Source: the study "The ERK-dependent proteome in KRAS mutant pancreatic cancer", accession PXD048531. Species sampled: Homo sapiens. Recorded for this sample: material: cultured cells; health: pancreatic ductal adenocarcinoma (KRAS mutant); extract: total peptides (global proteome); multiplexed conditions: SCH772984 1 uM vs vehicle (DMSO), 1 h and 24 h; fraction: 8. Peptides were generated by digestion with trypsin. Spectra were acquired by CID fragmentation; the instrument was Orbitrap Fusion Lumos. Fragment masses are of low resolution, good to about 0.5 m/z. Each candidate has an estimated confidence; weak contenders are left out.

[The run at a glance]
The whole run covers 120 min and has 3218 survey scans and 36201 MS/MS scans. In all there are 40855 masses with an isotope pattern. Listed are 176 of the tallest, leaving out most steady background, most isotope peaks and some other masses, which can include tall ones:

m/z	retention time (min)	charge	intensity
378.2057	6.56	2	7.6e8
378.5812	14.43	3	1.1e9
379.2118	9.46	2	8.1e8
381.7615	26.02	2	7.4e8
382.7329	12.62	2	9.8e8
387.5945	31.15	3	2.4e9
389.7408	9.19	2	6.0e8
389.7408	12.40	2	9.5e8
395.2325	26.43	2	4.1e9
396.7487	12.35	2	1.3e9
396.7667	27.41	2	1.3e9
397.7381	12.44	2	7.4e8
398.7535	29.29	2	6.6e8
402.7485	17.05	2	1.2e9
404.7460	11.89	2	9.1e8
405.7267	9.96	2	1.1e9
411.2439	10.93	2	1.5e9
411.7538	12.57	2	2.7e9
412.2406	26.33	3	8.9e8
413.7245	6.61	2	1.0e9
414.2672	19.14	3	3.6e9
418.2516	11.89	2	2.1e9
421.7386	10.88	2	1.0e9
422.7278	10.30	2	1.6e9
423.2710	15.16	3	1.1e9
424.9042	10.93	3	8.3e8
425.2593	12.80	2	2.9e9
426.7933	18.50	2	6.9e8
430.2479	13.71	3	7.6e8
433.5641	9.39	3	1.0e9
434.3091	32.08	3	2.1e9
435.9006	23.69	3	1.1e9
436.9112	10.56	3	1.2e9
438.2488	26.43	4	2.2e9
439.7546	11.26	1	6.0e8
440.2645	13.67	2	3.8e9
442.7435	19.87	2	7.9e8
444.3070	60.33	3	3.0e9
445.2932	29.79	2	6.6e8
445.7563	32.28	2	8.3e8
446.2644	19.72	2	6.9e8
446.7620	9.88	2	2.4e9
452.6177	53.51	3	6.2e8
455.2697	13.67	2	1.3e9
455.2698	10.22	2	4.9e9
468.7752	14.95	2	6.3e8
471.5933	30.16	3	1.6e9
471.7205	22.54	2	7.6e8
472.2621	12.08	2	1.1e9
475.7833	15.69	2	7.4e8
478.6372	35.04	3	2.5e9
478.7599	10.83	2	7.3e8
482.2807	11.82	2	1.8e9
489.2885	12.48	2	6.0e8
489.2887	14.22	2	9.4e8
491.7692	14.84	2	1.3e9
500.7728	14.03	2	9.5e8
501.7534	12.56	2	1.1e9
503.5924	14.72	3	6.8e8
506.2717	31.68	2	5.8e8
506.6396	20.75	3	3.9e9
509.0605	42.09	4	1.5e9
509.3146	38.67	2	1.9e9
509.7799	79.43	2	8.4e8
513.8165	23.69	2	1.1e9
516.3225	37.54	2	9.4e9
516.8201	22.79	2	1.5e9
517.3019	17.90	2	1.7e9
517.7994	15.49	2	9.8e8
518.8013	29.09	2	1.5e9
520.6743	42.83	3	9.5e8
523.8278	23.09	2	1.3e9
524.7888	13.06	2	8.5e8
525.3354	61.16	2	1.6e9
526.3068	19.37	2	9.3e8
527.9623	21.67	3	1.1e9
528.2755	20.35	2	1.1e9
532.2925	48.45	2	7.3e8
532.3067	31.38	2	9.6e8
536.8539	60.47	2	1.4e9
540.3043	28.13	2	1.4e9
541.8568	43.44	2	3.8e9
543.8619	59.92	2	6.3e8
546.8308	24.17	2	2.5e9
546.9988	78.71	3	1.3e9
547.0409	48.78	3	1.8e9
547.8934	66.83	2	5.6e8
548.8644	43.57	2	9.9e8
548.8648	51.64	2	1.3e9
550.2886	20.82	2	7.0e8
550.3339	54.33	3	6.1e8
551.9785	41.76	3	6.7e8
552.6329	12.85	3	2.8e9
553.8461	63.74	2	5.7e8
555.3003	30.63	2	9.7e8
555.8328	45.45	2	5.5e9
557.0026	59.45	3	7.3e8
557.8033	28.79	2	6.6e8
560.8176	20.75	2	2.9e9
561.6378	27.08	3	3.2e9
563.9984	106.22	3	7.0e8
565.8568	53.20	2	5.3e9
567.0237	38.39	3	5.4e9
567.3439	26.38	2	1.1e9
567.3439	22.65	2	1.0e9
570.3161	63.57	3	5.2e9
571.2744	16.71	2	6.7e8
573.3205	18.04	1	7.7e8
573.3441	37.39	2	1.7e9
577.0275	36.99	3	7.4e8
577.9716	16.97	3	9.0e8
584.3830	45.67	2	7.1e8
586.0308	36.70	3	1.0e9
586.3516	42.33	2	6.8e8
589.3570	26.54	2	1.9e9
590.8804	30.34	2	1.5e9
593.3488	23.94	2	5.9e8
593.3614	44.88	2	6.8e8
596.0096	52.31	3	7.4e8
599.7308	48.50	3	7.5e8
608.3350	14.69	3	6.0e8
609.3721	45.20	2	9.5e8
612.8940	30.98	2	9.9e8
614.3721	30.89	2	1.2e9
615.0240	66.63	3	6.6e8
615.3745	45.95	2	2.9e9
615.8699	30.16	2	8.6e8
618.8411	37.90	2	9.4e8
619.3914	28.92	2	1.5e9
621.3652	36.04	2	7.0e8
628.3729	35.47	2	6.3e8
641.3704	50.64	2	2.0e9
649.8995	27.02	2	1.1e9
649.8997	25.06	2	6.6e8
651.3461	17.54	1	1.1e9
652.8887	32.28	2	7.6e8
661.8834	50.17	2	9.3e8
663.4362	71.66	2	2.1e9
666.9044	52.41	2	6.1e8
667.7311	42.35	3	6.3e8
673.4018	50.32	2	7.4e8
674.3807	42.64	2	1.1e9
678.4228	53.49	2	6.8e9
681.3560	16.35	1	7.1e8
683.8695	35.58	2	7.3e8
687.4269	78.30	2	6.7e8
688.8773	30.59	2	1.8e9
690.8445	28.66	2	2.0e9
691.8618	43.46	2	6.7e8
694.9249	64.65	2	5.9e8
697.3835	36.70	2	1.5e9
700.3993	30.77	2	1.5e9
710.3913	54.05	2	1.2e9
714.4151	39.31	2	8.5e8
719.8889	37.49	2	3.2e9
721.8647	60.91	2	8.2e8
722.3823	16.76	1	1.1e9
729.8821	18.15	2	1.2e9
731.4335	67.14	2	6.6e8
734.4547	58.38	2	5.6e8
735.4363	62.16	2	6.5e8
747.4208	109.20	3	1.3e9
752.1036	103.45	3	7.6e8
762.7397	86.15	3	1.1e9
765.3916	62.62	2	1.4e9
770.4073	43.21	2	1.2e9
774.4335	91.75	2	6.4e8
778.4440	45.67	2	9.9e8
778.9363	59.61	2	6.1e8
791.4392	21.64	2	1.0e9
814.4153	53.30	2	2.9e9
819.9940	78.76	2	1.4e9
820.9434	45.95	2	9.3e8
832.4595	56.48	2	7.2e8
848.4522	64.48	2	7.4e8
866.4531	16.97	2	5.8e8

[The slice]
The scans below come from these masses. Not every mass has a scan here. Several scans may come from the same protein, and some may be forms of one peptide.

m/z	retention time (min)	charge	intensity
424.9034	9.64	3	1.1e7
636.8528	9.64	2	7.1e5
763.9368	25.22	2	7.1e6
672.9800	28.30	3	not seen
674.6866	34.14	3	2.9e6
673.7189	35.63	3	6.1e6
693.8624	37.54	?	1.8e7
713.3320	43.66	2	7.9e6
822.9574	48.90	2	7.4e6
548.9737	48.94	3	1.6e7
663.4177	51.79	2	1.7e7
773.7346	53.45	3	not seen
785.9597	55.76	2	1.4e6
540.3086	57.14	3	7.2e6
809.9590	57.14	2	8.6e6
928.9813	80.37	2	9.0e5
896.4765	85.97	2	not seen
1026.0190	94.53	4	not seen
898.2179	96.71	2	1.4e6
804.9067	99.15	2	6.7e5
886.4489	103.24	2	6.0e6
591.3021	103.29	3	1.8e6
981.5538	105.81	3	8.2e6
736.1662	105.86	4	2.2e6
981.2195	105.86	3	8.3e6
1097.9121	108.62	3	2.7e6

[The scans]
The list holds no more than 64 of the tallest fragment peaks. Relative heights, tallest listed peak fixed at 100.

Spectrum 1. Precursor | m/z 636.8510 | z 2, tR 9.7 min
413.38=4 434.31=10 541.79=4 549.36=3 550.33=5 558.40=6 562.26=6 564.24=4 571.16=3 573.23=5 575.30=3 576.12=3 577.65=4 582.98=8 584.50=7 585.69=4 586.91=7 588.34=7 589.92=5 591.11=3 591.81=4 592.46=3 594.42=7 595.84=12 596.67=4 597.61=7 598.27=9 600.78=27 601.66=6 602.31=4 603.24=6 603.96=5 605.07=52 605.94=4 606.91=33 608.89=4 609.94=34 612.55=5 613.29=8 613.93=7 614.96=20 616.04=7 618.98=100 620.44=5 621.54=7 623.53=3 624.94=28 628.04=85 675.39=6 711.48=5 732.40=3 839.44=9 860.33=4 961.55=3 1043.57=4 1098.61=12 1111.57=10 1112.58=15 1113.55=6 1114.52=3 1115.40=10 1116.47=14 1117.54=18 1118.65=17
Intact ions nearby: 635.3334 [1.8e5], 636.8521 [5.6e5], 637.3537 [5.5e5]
Match: (tmtpro)-EQIGQTHR - 99%
Annotated peaks: parent-H2O++ (628.04), b7 (1098.61), b1 (434.31), y7 (839.44), y5 (598.27), b2 (562.26), b3 (675.39), y6 (711.48), y3 (413.38), b4 (732.40), b6 (961.55)

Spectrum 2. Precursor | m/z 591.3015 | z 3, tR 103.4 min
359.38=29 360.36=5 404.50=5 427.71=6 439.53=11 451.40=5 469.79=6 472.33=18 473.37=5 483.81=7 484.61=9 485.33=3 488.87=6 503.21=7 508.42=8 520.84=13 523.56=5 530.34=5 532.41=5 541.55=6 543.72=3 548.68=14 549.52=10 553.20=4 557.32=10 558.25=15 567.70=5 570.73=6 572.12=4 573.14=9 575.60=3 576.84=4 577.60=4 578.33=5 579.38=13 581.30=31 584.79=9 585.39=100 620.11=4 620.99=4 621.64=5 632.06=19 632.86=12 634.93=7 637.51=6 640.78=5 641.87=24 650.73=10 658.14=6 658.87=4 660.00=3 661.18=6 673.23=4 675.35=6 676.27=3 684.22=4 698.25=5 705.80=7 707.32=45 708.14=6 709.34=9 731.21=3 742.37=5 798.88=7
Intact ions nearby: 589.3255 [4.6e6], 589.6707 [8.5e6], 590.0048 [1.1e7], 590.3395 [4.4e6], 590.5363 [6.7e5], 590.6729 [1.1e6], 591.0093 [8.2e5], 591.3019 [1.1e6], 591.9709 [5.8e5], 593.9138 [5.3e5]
Match: (tmtpro)-WAFSC(cam)GTWLPSR - 90%
Annotated peaks: parent-H2O+++ (585.39), b9++ (707.32), y3 (359.38), y4 (472.33), b7++ (558.25), b8++ (650.73), b3 (709.34), y4 isotope (473.37), y3 isotope (360.36)

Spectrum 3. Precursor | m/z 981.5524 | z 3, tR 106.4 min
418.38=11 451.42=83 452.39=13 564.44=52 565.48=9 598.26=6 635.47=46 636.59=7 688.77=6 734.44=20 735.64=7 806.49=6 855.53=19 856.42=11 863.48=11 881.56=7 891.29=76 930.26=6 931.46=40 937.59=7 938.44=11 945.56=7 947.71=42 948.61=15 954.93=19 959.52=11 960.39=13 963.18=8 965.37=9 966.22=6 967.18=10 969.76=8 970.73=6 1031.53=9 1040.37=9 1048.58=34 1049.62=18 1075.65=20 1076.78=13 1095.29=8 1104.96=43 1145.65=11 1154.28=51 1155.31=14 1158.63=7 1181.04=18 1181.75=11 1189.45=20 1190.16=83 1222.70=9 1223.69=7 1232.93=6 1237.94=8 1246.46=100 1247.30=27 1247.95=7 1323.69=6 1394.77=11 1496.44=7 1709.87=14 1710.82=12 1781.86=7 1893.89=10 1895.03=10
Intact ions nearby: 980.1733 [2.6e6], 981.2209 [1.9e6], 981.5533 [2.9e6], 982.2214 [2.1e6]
Match: (tmtpro)-IGQGASGTVFTATDVALGQEVAIK(tmtpro) picked at isotope +1 - 50%; (tmtpro)-IGQ(deam)GASGTVFTATDVALGQEVAIK(tmtpro) - 20%; (tmtpro)-IGQGASGTVFTATDVALGQ(deam)EVAIK(tmtpro) - 10%; anything else - 20%
Annotated peaks (top candidate): b23++ (1246.46), y1 (451.42), b16++ (891.29), y2 (564.44), b21++ (1154.28), y3 (635.47), b20++ (1104.96), b17++ (947.71), y7 (1048.58), b9 (1075.65), y4 (734.44), b22++ (1189.45), b15++ (855.53), y7 isotope (1049.62), b15 (1709.87), y1 isotope (452.39), b9 isotope (1076.78), b15 isotope (1710.82), b8-NH3 (959.52), y5 (863.48), b17-H2O++ (938.44), b12 (1394.77), b1 (418.38), b17 (1893.89), b17 isotope (1895.03), b18-H2O++ (967.18), y2 isotope (565.48), b10 (1222.70), b19++ (1040.37), b10 isotope (1223.69), y3 isotope (636.59), b12-H2O++ (688.77), y9 (1232.93), b11 (1323.69)

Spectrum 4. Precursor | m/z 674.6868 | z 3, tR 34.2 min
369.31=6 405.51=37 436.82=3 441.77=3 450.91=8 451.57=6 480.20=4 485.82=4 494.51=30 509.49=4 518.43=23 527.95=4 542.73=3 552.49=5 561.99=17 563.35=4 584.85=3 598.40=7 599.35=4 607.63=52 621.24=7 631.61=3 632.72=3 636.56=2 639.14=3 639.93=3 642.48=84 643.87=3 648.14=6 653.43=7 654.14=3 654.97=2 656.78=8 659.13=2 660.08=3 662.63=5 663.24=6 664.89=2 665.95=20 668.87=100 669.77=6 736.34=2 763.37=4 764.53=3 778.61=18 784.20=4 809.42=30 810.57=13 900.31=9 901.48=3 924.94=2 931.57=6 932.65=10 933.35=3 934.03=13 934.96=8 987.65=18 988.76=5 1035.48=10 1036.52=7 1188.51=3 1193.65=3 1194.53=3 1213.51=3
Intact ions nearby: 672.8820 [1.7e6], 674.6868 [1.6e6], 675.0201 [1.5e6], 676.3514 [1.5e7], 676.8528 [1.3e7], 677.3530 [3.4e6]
Match: (tmtpro)-EELSHSPEPC(cam)TK(tmtpro) - 99%
Annotated peaks: parent-H2O+++ (668.87), b8++ (607.63), y4++ (405.51), y4 (809.42), b6++ (494.51), y6++ (518.43), b6 (987.65), y7++ (561.99), y4 isotope (810.57), y6 (1035.48), b5 (900.31), y6 isotope (1036.52), b6 isotope (988.76), b4 (763.37), b2 (563.35), b8 (1213.51), b5 isotope (901.48), b7++ (542.73)

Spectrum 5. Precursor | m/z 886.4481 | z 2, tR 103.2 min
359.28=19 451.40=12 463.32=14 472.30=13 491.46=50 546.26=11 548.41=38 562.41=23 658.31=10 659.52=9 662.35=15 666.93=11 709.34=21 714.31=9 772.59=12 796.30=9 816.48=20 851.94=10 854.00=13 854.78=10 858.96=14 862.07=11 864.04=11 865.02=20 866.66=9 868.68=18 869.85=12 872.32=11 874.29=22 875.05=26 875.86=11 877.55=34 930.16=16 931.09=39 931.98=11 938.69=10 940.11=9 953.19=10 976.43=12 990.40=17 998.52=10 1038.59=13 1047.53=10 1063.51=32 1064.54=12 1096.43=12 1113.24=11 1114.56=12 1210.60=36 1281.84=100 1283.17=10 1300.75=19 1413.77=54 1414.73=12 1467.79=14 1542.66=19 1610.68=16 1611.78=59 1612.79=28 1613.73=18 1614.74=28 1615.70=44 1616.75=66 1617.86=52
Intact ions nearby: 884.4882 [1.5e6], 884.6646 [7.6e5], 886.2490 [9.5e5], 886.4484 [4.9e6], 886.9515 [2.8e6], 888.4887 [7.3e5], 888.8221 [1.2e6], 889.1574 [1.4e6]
Same neutral mass as scan 2, in a different charge state and at about the same time. Recurring here: scan 2's b3, y3 and y4.
Match: (tmtpro)-WAFSC(cam)GTWLPSR - 99%
Annotated peaks: y11 (1281.84), b9 (1413.77), b1 (491.46), y10 (1210.60), parent-H2O++ (877.55), y9 (1063.51), b2 (562.41), b3 (709.34), y7 (816.48), b8 (1300.75), y3 (359.28), a1 (463.32), y4 (472.30), b9 isotope (1414.73), b7 (1114.56), y8 (976.43), y9 isotope (1064.54), y5 (658.31)

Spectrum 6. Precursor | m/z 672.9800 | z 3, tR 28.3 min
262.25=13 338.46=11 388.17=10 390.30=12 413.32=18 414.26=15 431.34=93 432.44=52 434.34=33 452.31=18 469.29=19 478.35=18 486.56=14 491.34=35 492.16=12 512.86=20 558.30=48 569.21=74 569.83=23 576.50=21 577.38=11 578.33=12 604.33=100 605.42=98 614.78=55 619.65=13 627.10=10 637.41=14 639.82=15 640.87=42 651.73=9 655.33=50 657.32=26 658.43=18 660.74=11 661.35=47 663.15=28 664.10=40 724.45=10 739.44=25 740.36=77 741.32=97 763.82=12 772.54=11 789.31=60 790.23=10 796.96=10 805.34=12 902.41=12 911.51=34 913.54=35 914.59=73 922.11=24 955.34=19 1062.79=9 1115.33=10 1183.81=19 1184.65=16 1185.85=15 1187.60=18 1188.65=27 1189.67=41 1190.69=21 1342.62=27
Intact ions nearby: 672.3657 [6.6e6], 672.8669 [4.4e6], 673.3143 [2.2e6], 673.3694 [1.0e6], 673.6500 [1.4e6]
Match: (tmtpro)-M(ox)TGESEC(cam)LNPSTQSR - 90%
Annotated peaks: y7 (789.31), b8++ (614.78), b7++ (558.30), y4 (491.34), b9 (1342.62), y6-H2O (657.32), b4 (739.44), b14++ (922.11), b6 (955.34), b1 (452.31), y11++ (639.82), y2 (262.25), y5 (578.33), y4 isotope (492.16), b11++ (763.82), y8 (902.41), y3 (390.30), y6++ (338.46), y7 isotope (790.23), b7 (1115.33)

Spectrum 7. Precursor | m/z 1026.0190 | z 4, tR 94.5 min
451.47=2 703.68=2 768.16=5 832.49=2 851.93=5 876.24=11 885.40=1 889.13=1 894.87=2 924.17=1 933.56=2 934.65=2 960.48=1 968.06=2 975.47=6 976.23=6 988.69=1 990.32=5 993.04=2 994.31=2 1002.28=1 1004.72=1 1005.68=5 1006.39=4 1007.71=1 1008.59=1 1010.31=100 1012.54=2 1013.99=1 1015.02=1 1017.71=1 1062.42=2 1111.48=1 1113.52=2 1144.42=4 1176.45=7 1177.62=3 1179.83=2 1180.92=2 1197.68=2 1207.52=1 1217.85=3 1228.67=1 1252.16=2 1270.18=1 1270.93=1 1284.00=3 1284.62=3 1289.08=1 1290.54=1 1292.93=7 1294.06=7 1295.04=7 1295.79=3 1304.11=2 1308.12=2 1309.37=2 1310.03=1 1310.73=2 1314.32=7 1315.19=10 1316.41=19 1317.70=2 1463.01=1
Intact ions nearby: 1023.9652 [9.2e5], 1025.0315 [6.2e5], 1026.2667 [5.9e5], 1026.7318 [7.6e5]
Match: (tmtpro)-LM(ox)QQLQDLEEC(cam)REELDTDEYEETK(tmtpro)K(tmtpro) - 99%
Annotated peaks: y9++ (876.24), y15+++ (851.93), y7++ (768.16), y11++ (990.32), b18++ (1284.00), y4 (1113.52)

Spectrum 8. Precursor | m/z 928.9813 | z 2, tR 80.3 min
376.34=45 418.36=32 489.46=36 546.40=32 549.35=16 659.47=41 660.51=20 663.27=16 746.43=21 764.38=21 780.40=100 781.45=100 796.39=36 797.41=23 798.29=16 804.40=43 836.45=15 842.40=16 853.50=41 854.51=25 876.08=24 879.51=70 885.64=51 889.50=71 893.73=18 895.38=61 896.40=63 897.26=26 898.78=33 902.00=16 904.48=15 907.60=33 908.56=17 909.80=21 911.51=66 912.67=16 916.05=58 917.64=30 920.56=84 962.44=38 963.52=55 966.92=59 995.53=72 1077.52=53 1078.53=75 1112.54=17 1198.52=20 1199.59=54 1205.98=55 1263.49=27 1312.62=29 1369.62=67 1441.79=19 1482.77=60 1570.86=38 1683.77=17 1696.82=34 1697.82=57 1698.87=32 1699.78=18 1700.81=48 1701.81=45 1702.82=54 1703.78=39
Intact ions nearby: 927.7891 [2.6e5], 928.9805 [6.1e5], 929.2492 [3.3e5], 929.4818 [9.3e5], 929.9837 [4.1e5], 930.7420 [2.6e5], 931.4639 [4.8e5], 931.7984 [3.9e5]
Match: (tmtpro)-ALGLSTDDAYEELR - 99%
Annotated peaks: y6 (780.40), y7 (895.38), b8 (1077.52), b1 (376.34), b4 (659.47), b7 (962.44), b2 (489.46), b3 or y4 (546.40), b5 (746.43), b4 isotope (660.51), y10 (1198.52)

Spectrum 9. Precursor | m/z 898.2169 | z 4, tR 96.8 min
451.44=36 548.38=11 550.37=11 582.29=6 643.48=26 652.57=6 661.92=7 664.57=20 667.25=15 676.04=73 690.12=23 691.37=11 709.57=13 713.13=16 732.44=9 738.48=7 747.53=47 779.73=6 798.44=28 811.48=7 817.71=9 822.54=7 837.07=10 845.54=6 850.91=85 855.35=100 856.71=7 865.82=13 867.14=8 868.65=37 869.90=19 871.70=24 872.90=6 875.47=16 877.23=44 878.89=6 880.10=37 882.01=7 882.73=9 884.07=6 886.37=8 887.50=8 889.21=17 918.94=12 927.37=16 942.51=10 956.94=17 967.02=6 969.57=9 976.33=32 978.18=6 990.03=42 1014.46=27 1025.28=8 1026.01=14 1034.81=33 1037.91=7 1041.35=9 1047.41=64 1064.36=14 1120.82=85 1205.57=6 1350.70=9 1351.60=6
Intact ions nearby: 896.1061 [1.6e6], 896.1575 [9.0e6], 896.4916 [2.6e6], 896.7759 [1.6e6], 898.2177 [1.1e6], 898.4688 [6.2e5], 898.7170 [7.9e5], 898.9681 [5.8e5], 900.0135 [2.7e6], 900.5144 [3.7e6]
Match: unknown

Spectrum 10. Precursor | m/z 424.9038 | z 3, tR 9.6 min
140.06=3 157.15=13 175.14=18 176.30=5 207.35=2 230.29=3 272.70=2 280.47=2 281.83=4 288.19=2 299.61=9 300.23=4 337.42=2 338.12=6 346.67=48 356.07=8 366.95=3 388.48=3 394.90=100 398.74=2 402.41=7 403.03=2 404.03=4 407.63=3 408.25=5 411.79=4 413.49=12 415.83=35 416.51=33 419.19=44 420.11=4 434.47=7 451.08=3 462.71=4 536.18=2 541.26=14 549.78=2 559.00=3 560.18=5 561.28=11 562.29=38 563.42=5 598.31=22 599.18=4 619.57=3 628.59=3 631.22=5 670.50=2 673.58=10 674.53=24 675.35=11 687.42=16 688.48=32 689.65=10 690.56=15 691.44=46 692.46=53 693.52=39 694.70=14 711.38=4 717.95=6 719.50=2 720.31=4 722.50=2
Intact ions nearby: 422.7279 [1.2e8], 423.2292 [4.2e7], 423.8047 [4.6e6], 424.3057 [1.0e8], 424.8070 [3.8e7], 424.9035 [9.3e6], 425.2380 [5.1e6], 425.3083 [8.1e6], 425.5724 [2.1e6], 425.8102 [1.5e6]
The same neutral mass as scan 1, at another charge and at about the same time. The peaks in common include that scan's b2, y5 and y6.
Match: (tmtpro)-EQIGQTHR - 99%
Annotated peaks: parent-H2O+++ (419.19), b2 (562.29), y5 (598.31), y1 (175.14), y4 (541.26), y1-H2O (157.15), y5++ (299.61), b2 isotope (563.42), y5 isotope (599.18), y6 (711.38), b7++ (549.78)

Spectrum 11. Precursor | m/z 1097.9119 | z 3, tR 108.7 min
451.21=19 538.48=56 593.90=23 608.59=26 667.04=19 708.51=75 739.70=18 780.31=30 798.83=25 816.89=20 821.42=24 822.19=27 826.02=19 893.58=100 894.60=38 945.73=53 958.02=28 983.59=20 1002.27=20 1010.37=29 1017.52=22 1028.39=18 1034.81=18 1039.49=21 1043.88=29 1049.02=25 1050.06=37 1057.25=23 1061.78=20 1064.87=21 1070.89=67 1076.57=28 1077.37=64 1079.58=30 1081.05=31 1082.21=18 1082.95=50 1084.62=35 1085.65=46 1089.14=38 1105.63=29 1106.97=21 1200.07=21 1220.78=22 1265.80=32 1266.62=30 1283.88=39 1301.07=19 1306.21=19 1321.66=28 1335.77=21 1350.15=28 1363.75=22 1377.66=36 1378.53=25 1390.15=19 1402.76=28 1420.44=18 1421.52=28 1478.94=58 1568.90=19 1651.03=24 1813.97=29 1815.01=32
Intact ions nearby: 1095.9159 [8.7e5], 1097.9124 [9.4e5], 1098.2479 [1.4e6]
Match: (tmtpro)-VTFQLPDPSITFYPDDQESVGISK(tmtpro) - 99%
Annotated peaks: b5 (893.58), y4 (708.51), b16++ (1070.89), y11 (1478.94), y2 (538.48), y14++ (945.73), b20-H2O++ (1283.88), y6 (894.60), b22++ (1377.66), b13 isotope (1815.01), b7 (1105.63), b13 (1813.97), b10 (1402.76), b23++ (1421.52), y12++ (821.42), b12 (1651.03), y10-H2O (1363.75), y19++ or b18++ (1200.07), y15++ (1002.27), b12++ (826.02), y1 (451.21)

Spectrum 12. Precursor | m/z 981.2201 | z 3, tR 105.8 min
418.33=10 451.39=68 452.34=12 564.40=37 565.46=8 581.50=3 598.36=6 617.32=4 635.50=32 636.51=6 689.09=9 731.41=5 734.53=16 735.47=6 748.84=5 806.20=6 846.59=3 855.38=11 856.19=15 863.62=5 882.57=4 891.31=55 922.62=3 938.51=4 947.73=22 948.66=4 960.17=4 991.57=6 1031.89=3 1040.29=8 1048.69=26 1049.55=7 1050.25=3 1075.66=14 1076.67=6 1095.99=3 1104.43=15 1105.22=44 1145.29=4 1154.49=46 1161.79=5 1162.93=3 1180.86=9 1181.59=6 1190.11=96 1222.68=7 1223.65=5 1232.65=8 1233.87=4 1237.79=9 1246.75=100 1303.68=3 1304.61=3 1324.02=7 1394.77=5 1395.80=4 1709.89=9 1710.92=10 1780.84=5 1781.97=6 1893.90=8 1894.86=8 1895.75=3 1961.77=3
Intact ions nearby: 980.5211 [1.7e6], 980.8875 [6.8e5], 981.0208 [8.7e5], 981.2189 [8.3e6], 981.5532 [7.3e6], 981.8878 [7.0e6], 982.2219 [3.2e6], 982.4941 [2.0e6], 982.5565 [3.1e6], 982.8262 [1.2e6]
Match: (tmtpro)-IGQGASGTVFTATDVALGQEVAIK(tmtpro) - 99%
Annotated peaks: b22++ (1190.11), y1 (451.39), b16++ (891.31), b21++ (1154.49), y2 (564.40), y3 (635.50), y7 (1048.69), b17++ (947.73), y4 (734.53), b20++ (1104.43), b9 (1075.66), y1 isotope (452.34), b15++ (855.38), b1 (418.33), b15 isotope (1710.92), b12-H2O++ (689.09), b15 (1709.89), b22-H2O++ (1180.86), y2 isotope (565.46), y9 (1232.65), b19++ (1040.29), y7 isotope (1049.55), b10 (1222.68), b14++ (806.20), y3 isotope (636.51), b16 isotope (1781.97), y4 isotope (735.47), b9 isotope (1076.67), y6 (991.57), b10 isotope (1223.65), y5 (863.62), b5 (731.41), b16 (1780.84), y8 (1161.79), b12 (1394.77), b12 isotope (1395.80), b21-H2O++ (1145.29), b17-H2O++ (938.51), y8++ (581.50), y8 isotope (1162.93)

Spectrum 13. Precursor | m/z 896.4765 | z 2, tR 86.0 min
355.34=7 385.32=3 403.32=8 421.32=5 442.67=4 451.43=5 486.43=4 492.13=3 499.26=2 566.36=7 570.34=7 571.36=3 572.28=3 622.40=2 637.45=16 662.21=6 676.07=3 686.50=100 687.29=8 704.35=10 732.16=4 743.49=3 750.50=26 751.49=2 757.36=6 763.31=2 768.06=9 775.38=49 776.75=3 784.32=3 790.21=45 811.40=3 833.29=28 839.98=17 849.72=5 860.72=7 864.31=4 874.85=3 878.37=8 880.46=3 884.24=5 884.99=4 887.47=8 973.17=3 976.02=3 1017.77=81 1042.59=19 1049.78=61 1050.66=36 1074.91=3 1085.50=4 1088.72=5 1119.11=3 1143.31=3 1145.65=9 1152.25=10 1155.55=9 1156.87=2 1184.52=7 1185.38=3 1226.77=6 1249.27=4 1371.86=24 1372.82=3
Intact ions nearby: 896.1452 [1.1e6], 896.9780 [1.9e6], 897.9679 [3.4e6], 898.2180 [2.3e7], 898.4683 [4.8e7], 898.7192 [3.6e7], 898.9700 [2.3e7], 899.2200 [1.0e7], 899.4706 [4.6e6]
Match: (ac)-AGSYPEGAPAVLADK(tmtpro) - 99%
Annotated peaks: y11++ (686.50), y7 (1017.77), b8 (775.38), y4 (750.50), y11 (1371.86), b11 (1042.59), y14++ (839.98), y3 (637.45), b7 (704.35), y12++ (768.06), b12 (1155.55), y9 (1145.65), b4-H2O (403.32), y2 (566.36), b13 (1226.77), b8-H2O (757.36), y5 (849.72), b4 (421.32), y1 (451.43), y8 (1088.72), y11 isotope (1372.82), y4 isotope (751.49)

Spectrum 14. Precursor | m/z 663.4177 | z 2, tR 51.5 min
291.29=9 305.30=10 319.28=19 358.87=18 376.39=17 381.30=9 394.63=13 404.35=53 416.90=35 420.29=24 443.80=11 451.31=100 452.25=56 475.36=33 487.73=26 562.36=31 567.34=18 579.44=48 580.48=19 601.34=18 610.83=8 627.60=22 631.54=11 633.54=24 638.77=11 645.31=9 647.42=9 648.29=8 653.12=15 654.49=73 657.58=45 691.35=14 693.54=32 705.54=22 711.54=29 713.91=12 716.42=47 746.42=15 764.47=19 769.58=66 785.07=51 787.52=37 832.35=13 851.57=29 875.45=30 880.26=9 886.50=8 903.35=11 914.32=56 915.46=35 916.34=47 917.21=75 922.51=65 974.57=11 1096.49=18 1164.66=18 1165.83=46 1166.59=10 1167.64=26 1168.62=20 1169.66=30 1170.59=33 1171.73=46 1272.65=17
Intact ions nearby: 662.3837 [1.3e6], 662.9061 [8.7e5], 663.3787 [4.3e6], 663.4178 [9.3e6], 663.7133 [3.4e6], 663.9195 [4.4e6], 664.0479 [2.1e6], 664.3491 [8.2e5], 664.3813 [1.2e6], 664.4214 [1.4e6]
Match: (tmtpro)-VASALEK(tmtpro) - 99%
Annotated peaks: y1 (451.31), parent-H2O++ (654.49), y6 (922.51), b1 (404.35), b2 (475.36), y3 (693.54), b3 (562.36), b6 (875.45), y5 (851.57), b4 (633.54), y4 (764.47), a1 (376.39), b5 (746.42)

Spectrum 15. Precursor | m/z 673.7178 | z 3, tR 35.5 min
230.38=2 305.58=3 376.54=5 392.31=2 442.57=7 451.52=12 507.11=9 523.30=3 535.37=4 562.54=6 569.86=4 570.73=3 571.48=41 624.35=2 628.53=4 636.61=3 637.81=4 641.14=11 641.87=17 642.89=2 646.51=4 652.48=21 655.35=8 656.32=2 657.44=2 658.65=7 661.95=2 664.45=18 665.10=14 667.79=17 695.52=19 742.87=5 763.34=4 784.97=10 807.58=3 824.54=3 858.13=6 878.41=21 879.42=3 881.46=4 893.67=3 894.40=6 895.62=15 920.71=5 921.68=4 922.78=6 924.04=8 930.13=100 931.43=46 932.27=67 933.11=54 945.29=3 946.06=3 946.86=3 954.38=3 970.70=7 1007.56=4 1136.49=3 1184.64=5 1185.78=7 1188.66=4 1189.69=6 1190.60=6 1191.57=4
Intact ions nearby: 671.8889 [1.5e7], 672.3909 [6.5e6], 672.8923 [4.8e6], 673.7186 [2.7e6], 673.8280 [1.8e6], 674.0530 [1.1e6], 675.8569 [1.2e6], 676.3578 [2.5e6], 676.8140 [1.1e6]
Match: (tmtpro)-TEEVDEEK(tmtpro)K(tmtpro) - 99%
Annotated peaks: y4++ (571.48), b5 (878.41), b3 (664.45), parent-H2O+++ (667.79), y1 (451.52), b8++ (784.97), y3++ (507.11), b2 (535.37), b6 (1007.56), b3-H2O (646.51), y8++ (807.58), b5 isotope (879.42), b7 (1136.49)

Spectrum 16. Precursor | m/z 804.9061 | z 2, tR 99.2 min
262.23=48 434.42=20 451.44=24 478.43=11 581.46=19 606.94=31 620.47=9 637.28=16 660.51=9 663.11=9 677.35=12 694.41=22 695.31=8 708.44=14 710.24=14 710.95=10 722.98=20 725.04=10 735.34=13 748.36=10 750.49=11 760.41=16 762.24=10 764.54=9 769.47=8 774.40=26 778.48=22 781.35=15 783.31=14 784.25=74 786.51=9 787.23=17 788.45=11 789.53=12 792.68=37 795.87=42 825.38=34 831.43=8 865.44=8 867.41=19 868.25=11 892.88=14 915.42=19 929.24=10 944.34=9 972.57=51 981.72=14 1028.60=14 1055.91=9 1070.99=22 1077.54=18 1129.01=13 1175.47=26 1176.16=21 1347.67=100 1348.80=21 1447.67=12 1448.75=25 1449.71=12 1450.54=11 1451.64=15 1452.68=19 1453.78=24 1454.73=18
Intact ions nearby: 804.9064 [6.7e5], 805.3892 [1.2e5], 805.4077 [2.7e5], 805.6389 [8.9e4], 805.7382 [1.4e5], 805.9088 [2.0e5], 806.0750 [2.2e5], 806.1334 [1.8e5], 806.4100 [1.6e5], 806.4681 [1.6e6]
Match: (tmtpro)-EFIMFPYDSR - 99%
Annotated peaks: b8 (1347.67), y6 (784.25), b5 (972.57), y2 (262.23), parent-H2O++ (795.87), b4 (825.38), y9 (1175.47), b3 (694.41), b8 isotope (1348.80), b1 (434.42), y7 (915.42), b2 (581.46), y5 (637.28), y8 (1028.60), b3 isotope (695.31)

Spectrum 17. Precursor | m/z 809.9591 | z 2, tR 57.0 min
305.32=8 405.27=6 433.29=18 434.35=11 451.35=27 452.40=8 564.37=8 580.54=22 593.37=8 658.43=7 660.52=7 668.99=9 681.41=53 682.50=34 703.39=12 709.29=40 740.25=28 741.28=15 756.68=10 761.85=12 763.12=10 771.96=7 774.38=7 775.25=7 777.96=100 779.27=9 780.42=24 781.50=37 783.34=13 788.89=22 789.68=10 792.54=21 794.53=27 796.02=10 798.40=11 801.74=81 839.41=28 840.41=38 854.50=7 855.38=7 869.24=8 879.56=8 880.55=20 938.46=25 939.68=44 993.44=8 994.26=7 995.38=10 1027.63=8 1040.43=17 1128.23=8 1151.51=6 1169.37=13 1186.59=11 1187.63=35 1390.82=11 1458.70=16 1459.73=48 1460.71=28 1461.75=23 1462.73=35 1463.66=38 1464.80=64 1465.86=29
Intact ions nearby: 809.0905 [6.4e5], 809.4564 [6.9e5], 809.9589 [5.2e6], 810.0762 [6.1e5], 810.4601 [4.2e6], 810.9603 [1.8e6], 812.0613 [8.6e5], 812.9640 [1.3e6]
Match: (tmtpro)-QC(cam)FVVTEK(tmtpro) - 99%
Annotated peaks: parent-NH3++ (801.74), y3 (681.41), b3 (740.25), b4 (839.41), y1 (451.35), b5 (938.46), y4 (780.42), b1 (433.29), b3 isotope (741.28), y7 (1186.59), b2 (593.37), y5 (879.56), y1 isotope (452.40), b7-NH3 (1151.51), a1 (405.27)

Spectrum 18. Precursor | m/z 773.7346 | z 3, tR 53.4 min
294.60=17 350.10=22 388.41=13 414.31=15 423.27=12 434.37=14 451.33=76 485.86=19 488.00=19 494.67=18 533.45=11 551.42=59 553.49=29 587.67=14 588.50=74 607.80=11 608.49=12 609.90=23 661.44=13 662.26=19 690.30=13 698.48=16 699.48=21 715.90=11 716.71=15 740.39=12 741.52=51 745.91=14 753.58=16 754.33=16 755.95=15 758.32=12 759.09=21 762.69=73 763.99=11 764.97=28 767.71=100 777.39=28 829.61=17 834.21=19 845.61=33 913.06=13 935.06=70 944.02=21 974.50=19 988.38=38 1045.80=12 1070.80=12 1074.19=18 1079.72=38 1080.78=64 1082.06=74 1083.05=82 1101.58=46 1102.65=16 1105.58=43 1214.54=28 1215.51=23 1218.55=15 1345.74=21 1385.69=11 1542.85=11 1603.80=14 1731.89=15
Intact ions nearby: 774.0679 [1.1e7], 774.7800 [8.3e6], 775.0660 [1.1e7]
Match: (tmtpro)-NNEDGPGLIMEEQHK(tmtpro) - 99%
Annotated peaks: parent-H2O+++ (767.71), y1 (451.33), y2 (588.50), b14++ (935.06), b8++ (551.42), b8 (1101.58), y6 (1105.58), b7 (988.38), y4 (845.61), y6++ or y12+++ (553.49), b9 (1214.54), b4 (777.39), y7++ (609.90), b9 isotope (1215.51), y3-NH3 (699.48), b10 (1345.74), y5++ (488.00), b7-H2O++ (485.86), b3 (662.26), y5 (974.50), b7++ (494.67), y12++ (829.61), b8 isotope (1102.65), y3-H2O (698.48), b13 (1731.89), y7 (1218.55), y1-NH3 (434.37), b12 (1603.80), y4++ (423.27), b2 (533.45), y11 (1542.85), b9++ (607.80)

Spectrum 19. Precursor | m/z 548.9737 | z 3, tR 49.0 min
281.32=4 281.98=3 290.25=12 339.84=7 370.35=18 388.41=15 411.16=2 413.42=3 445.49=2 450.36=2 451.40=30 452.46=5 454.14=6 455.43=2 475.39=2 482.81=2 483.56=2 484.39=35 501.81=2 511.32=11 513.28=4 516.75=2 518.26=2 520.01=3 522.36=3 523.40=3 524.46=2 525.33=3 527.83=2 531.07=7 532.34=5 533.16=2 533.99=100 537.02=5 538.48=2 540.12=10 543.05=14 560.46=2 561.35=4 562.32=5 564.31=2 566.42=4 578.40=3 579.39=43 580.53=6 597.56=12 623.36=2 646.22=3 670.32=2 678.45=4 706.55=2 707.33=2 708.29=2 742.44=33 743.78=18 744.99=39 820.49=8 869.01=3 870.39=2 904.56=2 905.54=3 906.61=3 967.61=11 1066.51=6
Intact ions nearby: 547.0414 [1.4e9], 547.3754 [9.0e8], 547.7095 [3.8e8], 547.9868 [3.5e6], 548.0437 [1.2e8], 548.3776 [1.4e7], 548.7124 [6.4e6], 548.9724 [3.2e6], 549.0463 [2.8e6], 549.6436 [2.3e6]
Match: (tmtpro)-EEQEFVQK(tmtpro) - 99%
Annotated peaks: b6++ (533.99), y2 (579.39), b5++ (484.39), y1 (451.40), parent-H2O+++ (543.05), y7-H2O++ (597.56), y2++ (290.25), b5 (967.61), b4 (820.49), y3++ (339.84), b6 (1066.51), y2 isotope (580.53), y1 isotope (452.46), y3 (678.45), y4++ (413.42)

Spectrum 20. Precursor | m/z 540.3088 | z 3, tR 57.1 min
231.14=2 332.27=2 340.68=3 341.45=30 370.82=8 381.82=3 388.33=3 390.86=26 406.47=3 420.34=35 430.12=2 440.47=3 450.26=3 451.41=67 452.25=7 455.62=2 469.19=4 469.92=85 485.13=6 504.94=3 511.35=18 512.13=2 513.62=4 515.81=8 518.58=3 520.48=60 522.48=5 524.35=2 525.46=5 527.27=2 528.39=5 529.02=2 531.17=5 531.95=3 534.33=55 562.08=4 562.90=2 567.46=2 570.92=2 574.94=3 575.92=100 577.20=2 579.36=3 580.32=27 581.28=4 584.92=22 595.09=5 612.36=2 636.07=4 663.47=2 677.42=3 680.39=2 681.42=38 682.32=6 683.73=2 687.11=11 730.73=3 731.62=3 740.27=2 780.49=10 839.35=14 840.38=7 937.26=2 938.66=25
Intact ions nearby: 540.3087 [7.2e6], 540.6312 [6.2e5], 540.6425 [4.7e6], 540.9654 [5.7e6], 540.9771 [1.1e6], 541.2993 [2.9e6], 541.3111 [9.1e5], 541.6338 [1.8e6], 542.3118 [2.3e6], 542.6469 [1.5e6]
The same neutral mass as scan 17, in a different charge state and at about the same time. Shared peaks include that scan's b3, b4, b5, y1, y3 and y4.
Match: (tmtpro)-QC(cam)FVVTEK(tmtpro) - 99%
Annotated peaks: b7-H2O++ (575.92), b5++ (469.92), y1 (451.41), b6++ (520.48), parent-H2O+++ (534.33), y3 (681.42), b4++ (420.34), y3++ (341.45), y2 (580.32), y4++ (390.86), b5 (938.66), b7++ or y7-H2O++ (584.92), b6-H2O++ (511.35), b4 (839.35), y4 (780.49), b3++ (370.82), b4 isotope (840.38), y1 isotope (452.25), y3 isotope (682.32), y2 isotope (581.28), y5++ (440.47), y3-H2O (663.47), b3 (740.27)

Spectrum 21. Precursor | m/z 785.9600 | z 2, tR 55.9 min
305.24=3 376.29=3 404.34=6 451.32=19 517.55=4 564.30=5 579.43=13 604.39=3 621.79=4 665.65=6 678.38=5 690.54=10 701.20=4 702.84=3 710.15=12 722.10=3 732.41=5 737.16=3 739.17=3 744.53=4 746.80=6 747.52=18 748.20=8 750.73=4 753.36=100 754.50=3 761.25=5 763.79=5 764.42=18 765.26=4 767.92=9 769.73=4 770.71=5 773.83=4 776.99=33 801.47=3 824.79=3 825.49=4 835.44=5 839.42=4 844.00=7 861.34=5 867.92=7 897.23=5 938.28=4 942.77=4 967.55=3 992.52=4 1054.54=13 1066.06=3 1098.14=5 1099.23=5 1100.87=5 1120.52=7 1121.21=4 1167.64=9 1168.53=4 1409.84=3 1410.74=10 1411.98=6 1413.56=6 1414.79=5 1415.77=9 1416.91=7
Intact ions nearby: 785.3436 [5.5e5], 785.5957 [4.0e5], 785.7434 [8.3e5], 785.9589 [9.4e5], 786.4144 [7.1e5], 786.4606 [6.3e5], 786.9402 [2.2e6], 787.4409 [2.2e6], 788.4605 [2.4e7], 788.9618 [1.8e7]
Match: (tmtpro)-VLSQEMQK(tmtpro) - 99%
Annotated peaks: parent-H2O++ (776.99), y1 (451.32), y2 (579.43), y6 (1054.54), y3 (710.15), y7 (1167.64), b7 (1120.52), b1 (404.34), b4 (732.41), b2 (517.55), y4 (839.42), y7 isotope (1168.53), b6 (992.52), b3 (604.39), a1 (376.29), y5 (967.55)

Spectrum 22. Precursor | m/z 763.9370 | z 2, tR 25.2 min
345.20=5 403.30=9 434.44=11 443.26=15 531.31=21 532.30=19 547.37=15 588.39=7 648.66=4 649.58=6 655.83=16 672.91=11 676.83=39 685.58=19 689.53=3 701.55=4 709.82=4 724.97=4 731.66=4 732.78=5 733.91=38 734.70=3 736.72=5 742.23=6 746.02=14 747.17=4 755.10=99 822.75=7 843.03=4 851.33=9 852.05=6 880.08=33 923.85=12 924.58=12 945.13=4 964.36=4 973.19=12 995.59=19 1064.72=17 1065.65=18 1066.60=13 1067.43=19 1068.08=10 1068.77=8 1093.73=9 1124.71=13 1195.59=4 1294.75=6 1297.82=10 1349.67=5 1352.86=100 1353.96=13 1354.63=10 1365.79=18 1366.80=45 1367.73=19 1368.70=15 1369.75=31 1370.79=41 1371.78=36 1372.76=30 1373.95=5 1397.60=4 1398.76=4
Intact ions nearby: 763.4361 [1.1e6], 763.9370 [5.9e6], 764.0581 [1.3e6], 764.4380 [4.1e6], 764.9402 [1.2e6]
Match: (tmtpro)-EK(tmtpro)EELDR - 75%; anything else - 25%
Annotated peaks: b6 (1352.86), parent-H2O++ (755.10), b6++ (676.83), b3 (995.59), y6++ (547.37), b6 isotope (1353.96), b4 (1124.71), b1 (434.44), y6 (1093.73), y3 (403.30)

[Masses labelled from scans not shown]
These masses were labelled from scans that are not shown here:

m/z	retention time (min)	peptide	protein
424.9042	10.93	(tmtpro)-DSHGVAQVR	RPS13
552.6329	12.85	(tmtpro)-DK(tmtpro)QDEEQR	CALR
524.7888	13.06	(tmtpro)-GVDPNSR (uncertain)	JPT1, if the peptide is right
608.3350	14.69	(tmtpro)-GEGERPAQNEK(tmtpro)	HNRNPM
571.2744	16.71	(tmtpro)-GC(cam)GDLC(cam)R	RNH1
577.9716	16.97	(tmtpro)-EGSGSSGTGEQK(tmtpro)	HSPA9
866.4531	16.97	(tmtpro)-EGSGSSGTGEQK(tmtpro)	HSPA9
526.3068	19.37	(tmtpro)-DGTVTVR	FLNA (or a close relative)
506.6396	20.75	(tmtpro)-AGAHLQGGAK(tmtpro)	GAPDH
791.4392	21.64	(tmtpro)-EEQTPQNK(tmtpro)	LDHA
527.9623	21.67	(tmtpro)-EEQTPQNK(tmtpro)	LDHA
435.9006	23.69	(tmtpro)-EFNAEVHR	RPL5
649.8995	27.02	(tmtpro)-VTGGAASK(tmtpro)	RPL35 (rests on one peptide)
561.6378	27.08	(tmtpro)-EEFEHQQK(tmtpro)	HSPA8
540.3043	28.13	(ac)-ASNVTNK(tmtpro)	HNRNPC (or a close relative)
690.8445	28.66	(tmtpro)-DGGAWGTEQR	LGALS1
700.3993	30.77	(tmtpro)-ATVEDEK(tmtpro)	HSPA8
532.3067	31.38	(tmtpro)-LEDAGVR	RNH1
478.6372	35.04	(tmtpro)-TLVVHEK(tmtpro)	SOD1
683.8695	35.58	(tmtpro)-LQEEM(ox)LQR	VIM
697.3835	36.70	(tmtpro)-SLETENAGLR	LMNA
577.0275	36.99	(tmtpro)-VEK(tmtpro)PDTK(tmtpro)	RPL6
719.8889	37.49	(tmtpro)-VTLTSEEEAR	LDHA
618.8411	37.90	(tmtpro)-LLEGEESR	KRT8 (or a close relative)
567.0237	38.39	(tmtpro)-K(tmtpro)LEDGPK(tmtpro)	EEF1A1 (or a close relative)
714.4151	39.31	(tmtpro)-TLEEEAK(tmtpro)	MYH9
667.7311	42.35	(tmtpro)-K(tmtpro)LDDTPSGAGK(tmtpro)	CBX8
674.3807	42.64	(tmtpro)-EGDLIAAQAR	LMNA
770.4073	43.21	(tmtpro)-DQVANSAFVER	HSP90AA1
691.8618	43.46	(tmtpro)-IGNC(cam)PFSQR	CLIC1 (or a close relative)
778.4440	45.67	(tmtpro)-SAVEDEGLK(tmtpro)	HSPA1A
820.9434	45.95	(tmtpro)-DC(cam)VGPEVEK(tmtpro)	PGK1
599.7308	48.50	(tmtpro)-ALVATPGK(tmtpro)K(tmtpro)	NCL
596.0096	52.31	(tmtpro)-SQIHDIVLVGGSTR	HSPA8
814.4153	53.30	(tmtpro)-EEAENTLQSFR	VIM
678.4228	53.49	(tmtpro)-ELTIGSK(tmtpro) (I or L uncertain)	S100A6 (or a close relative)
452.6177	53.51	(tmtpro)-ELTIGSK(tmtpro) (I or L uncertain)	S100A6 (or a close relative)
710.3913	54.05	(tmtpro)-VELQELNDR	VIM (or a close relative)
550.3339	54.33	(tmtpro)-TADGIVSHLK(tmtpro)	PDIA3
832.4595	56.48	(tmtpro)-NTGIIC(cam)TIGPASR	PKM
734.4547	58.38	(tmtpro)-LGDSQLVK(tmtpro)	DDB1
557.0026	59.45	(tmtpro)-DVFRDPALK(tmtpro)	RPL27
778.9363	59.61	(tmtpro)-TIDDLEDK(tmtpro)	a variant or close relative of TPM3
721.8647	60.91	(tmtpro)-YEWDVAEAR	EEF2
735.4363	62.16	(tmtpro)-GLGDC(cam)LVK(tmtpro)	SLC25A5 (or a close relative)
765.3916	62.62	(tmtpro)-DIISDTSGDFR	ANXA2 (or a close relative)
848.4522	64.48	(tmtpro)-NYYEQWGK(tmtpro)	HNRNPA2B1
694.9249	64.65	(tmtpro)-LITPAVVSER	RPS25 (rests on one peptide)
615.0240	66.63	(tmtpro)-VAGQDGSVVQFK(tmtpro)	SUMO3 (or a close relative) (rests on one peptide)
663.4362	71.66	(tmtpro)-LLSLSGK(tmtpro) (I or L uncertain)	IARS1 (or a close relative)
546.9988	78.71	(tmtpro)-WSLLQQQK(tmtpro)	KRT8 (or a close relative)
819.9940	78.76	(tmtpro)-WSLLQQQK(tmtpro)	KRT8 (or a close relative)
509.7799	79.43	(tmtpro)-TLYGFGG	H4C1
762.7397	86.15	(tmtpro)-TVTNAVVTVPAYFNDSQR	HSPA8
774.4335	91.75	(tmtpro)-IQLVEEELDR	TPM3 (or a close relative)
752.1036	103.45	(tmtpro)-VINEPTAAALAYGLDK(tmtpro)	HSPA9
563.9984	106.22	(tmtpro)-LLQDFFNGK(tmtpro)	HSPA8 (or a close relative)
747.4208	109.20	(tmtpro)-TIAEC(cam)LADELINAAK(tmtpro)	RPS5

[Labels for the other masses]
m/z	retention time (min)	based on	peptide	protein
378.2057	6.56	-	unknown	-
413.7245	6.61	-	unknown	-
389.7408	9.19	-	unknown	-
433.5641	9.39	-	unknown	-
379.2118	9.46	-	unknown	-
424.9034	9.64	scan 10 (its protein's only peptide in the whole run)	(tmtpro)-EQIGQTHR	MED25 (rests on one peptide)
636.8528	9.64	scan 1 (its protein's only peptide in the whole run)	(tmtpro)-EQIGQTHR	MED25 (rests on one peptide)
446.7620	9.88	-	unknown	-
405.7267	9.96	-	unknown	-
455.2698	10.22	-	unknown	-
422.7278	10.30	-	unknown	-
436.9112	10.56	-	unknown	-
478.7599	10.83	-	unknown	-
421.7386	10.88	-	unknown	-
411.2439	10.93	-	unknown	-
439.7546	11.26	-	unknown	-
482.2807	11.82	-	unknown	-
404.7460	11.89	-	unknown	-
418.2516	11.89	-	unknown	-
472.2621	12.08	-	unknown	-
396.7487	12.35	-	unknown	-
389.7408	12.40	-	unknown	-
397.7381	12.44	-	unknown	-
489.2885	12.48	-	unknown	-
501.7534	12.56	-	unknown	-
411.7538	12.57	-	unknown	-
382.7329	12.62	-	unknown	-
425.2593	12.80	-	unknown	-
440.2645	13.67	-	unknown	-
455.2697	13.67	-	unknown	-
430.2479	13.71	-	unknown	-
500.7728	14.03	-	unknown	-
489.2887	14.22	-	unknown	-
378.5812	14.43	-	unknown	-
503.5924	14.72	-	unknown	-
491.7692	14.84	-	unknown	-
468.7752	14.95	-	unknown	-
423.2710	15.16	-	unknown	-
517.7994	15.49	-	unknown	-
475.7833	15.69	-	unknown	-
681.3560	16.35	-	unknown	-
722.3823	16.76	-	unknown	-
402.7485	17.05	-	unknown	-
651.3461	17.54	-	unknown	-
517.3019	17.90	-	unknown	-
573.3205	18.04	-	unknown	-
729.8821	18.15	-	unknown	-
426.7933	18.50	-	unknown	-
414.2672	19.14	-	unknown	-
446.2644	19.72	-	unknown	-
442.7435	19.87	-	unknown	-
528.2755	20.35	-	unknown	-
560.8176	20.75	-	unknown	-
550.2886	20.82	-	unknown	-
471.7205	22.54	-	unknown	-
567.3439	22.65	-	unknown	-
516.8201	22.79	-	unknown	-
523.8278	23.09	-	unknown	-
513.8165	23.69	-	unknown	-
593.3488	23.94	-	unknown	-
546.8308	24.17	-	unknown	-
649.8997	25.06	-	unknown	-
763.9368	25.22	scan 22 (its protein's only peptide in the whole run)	(tmtpro)-EK(tmtpro)EELDR (uncertain)	CDC37, if the peptide is right (rests on one peptide)
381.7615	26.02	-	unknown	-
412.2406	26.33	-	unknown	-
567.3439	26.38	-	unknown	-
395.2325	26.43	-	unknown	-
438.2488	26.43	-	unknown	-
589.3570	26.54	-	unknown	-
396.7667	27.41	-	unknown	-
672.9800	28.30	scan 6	(tmtpro)-M(ox)TGESEC(cam)LNPSTQSR	SLK
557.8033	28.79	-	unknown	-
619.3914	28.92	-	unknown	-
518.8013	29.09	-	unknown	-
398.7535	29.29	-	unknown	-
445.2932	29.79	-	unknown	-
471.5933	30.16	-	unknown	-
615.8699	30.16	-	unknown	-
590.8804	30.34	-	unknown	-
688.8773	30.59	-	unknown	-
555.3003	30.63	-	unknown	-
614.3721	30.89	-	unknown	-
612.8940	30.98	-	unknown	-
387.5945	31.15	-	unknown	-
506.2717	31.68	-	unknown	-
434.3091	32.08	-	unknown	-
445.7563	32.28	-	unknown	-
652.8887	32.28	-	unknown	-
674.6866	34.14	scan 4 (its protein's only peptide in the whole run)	(tmtpro)-EELSHSPEPC(cam)TK(tmtpro)	KDM5C (rests on one peptide)
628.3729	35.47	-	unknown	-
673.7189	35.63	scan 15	(tmtpro)-TEEVDEEK(tmtpro)K(tmtpro)	BAZ1B
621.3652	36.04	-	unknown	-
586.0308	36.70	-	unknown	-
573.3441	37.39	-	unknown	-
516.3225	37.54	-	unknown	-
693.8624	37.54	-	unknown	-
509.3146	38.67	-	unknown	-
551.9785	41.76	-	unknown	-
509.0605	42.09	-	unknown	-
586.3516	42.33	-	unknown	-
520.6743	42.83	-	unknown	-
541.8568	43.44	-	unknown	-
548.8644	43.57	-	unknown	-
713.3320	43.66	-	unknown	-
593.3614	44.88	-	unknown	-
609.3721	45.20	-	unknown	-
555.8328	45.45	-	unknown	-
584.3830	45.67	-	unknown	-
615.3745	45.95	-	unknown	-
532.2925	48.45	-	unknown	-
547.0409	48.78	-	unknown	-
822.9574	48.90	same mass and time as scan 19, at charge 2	(tmtpro)-EEQEFVQK(tmtpro)	SLK (or a close relative)
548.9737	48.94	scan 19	(tmtpro)-EEQEFVQK(tmtpro)	SLK (or a close relative)
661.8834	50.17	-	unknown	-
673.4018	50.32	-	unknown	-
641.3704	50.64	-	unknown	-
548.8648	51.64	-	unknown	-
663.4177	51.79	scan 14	(tmtpro)-VASALEK(tmtpro)	BAZ1B (or a close relative)
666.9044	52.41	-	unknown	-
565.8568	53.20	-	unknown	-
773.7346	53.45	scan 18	(tmtpro)-NNEDGPGLIMEEQHK(tmtpro)	METTL2A (or a close relative)
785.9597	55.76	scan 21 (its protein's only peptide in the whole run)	(tmtpro)-VLSQEMQK(tmtpro)	NAA16 (rests on one peptide)
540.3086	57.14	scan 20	(tmtpro)-QC(cam)FVVTEK(tmtpro)	RBM28
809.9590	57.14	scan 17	(tmtpro)-QC(cam)FVVTEK(tmtpro)	RBM28
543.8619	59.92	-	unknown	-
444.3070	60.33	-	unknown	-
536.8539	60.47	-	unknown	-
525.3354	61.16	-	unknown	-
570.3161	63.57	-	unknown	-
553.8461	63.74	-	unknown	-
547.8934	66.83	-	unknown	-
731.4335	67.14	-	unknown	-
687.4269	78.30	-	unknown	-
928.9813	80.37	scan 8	(tmtpro)-ALGLSTDDAYEELR	TASOR
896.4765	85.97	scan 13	(ac)-AGSYPEGAPAVLADK(tmtpro)	METTL2A
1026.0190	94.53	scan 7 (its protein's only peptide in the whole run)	(tmtpro)-LM(ox)QQLQDLEEC(cam)REELDTDEYEETK(tmtpro)K(tmtpro)	LZIC (rests on one peptide)
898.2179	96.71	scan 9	unknown	-
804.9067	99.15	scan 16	(tmtpro)-EFIMFPYDSR	TASOR
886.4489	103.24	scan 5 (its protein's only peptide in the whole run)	(tmtpro)-WAFSC(cam)GTWLPSR	AASDHPPT (rests on one peptide)
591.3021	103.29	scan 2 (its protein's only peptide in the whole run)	(tmtpro)-WAFSC(cam)GTWLPSR	AASDHPPT (rests on one peptide)
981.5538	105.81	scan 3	(tmtpro)-IGQGASGTVFTATDVALGQEVAIK(tmtpro) picked at isotope +1 (only a guess)	PAK2, if the peptide is right
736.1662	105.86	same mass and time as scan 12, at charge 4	(tmtpro)-IGQGASGTVFTATDVALGQEVAIK(tmtpro)	PAK2
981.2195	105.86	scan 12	(tmtpro)-IGQGASGTVFTATDVALGQEVAIK(tmtpro)	PAK2
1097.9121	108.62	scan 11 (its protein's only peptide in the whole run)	(tmtpro)-VTFQLPDPSITFYPDDQESVGISK(tmtpro)	CRYBG3 (rests on one peptide)

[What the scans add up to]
- Scans 6 and 19: 2 peptides of STE20-like serine/threonine-protein kinase (SLK, Q9H2G2). These scans cover residues 959-966 and 1206-1220 of its 1235 residues. 1 of the peptides could also come from a close relative.
- Scans 8 and 16: 2 peptides of Protein TASOR (TASOR, Q9UK61). These scans cover residues 572-581 and 796-809 of its 1670 residues.
- Scans 13 and 18: 2 peptides of tRNA N(3)-cytidine methyltransferase METTL2A (METTL2A, Q96IZ6). These scans cover residues 2-16 and 128-142 of its 378 residues. 1 of the peptides could also come from a close relative.
- Scans 14 and 15: 2 peptides of Tyrosine-protein kinase BAZ1B (BAZ1B, Q9UIG0). These scans cover residues 1130-1138 and 1145-1151 of its 1483 residues. 1 of the peptides could also come from a close relative.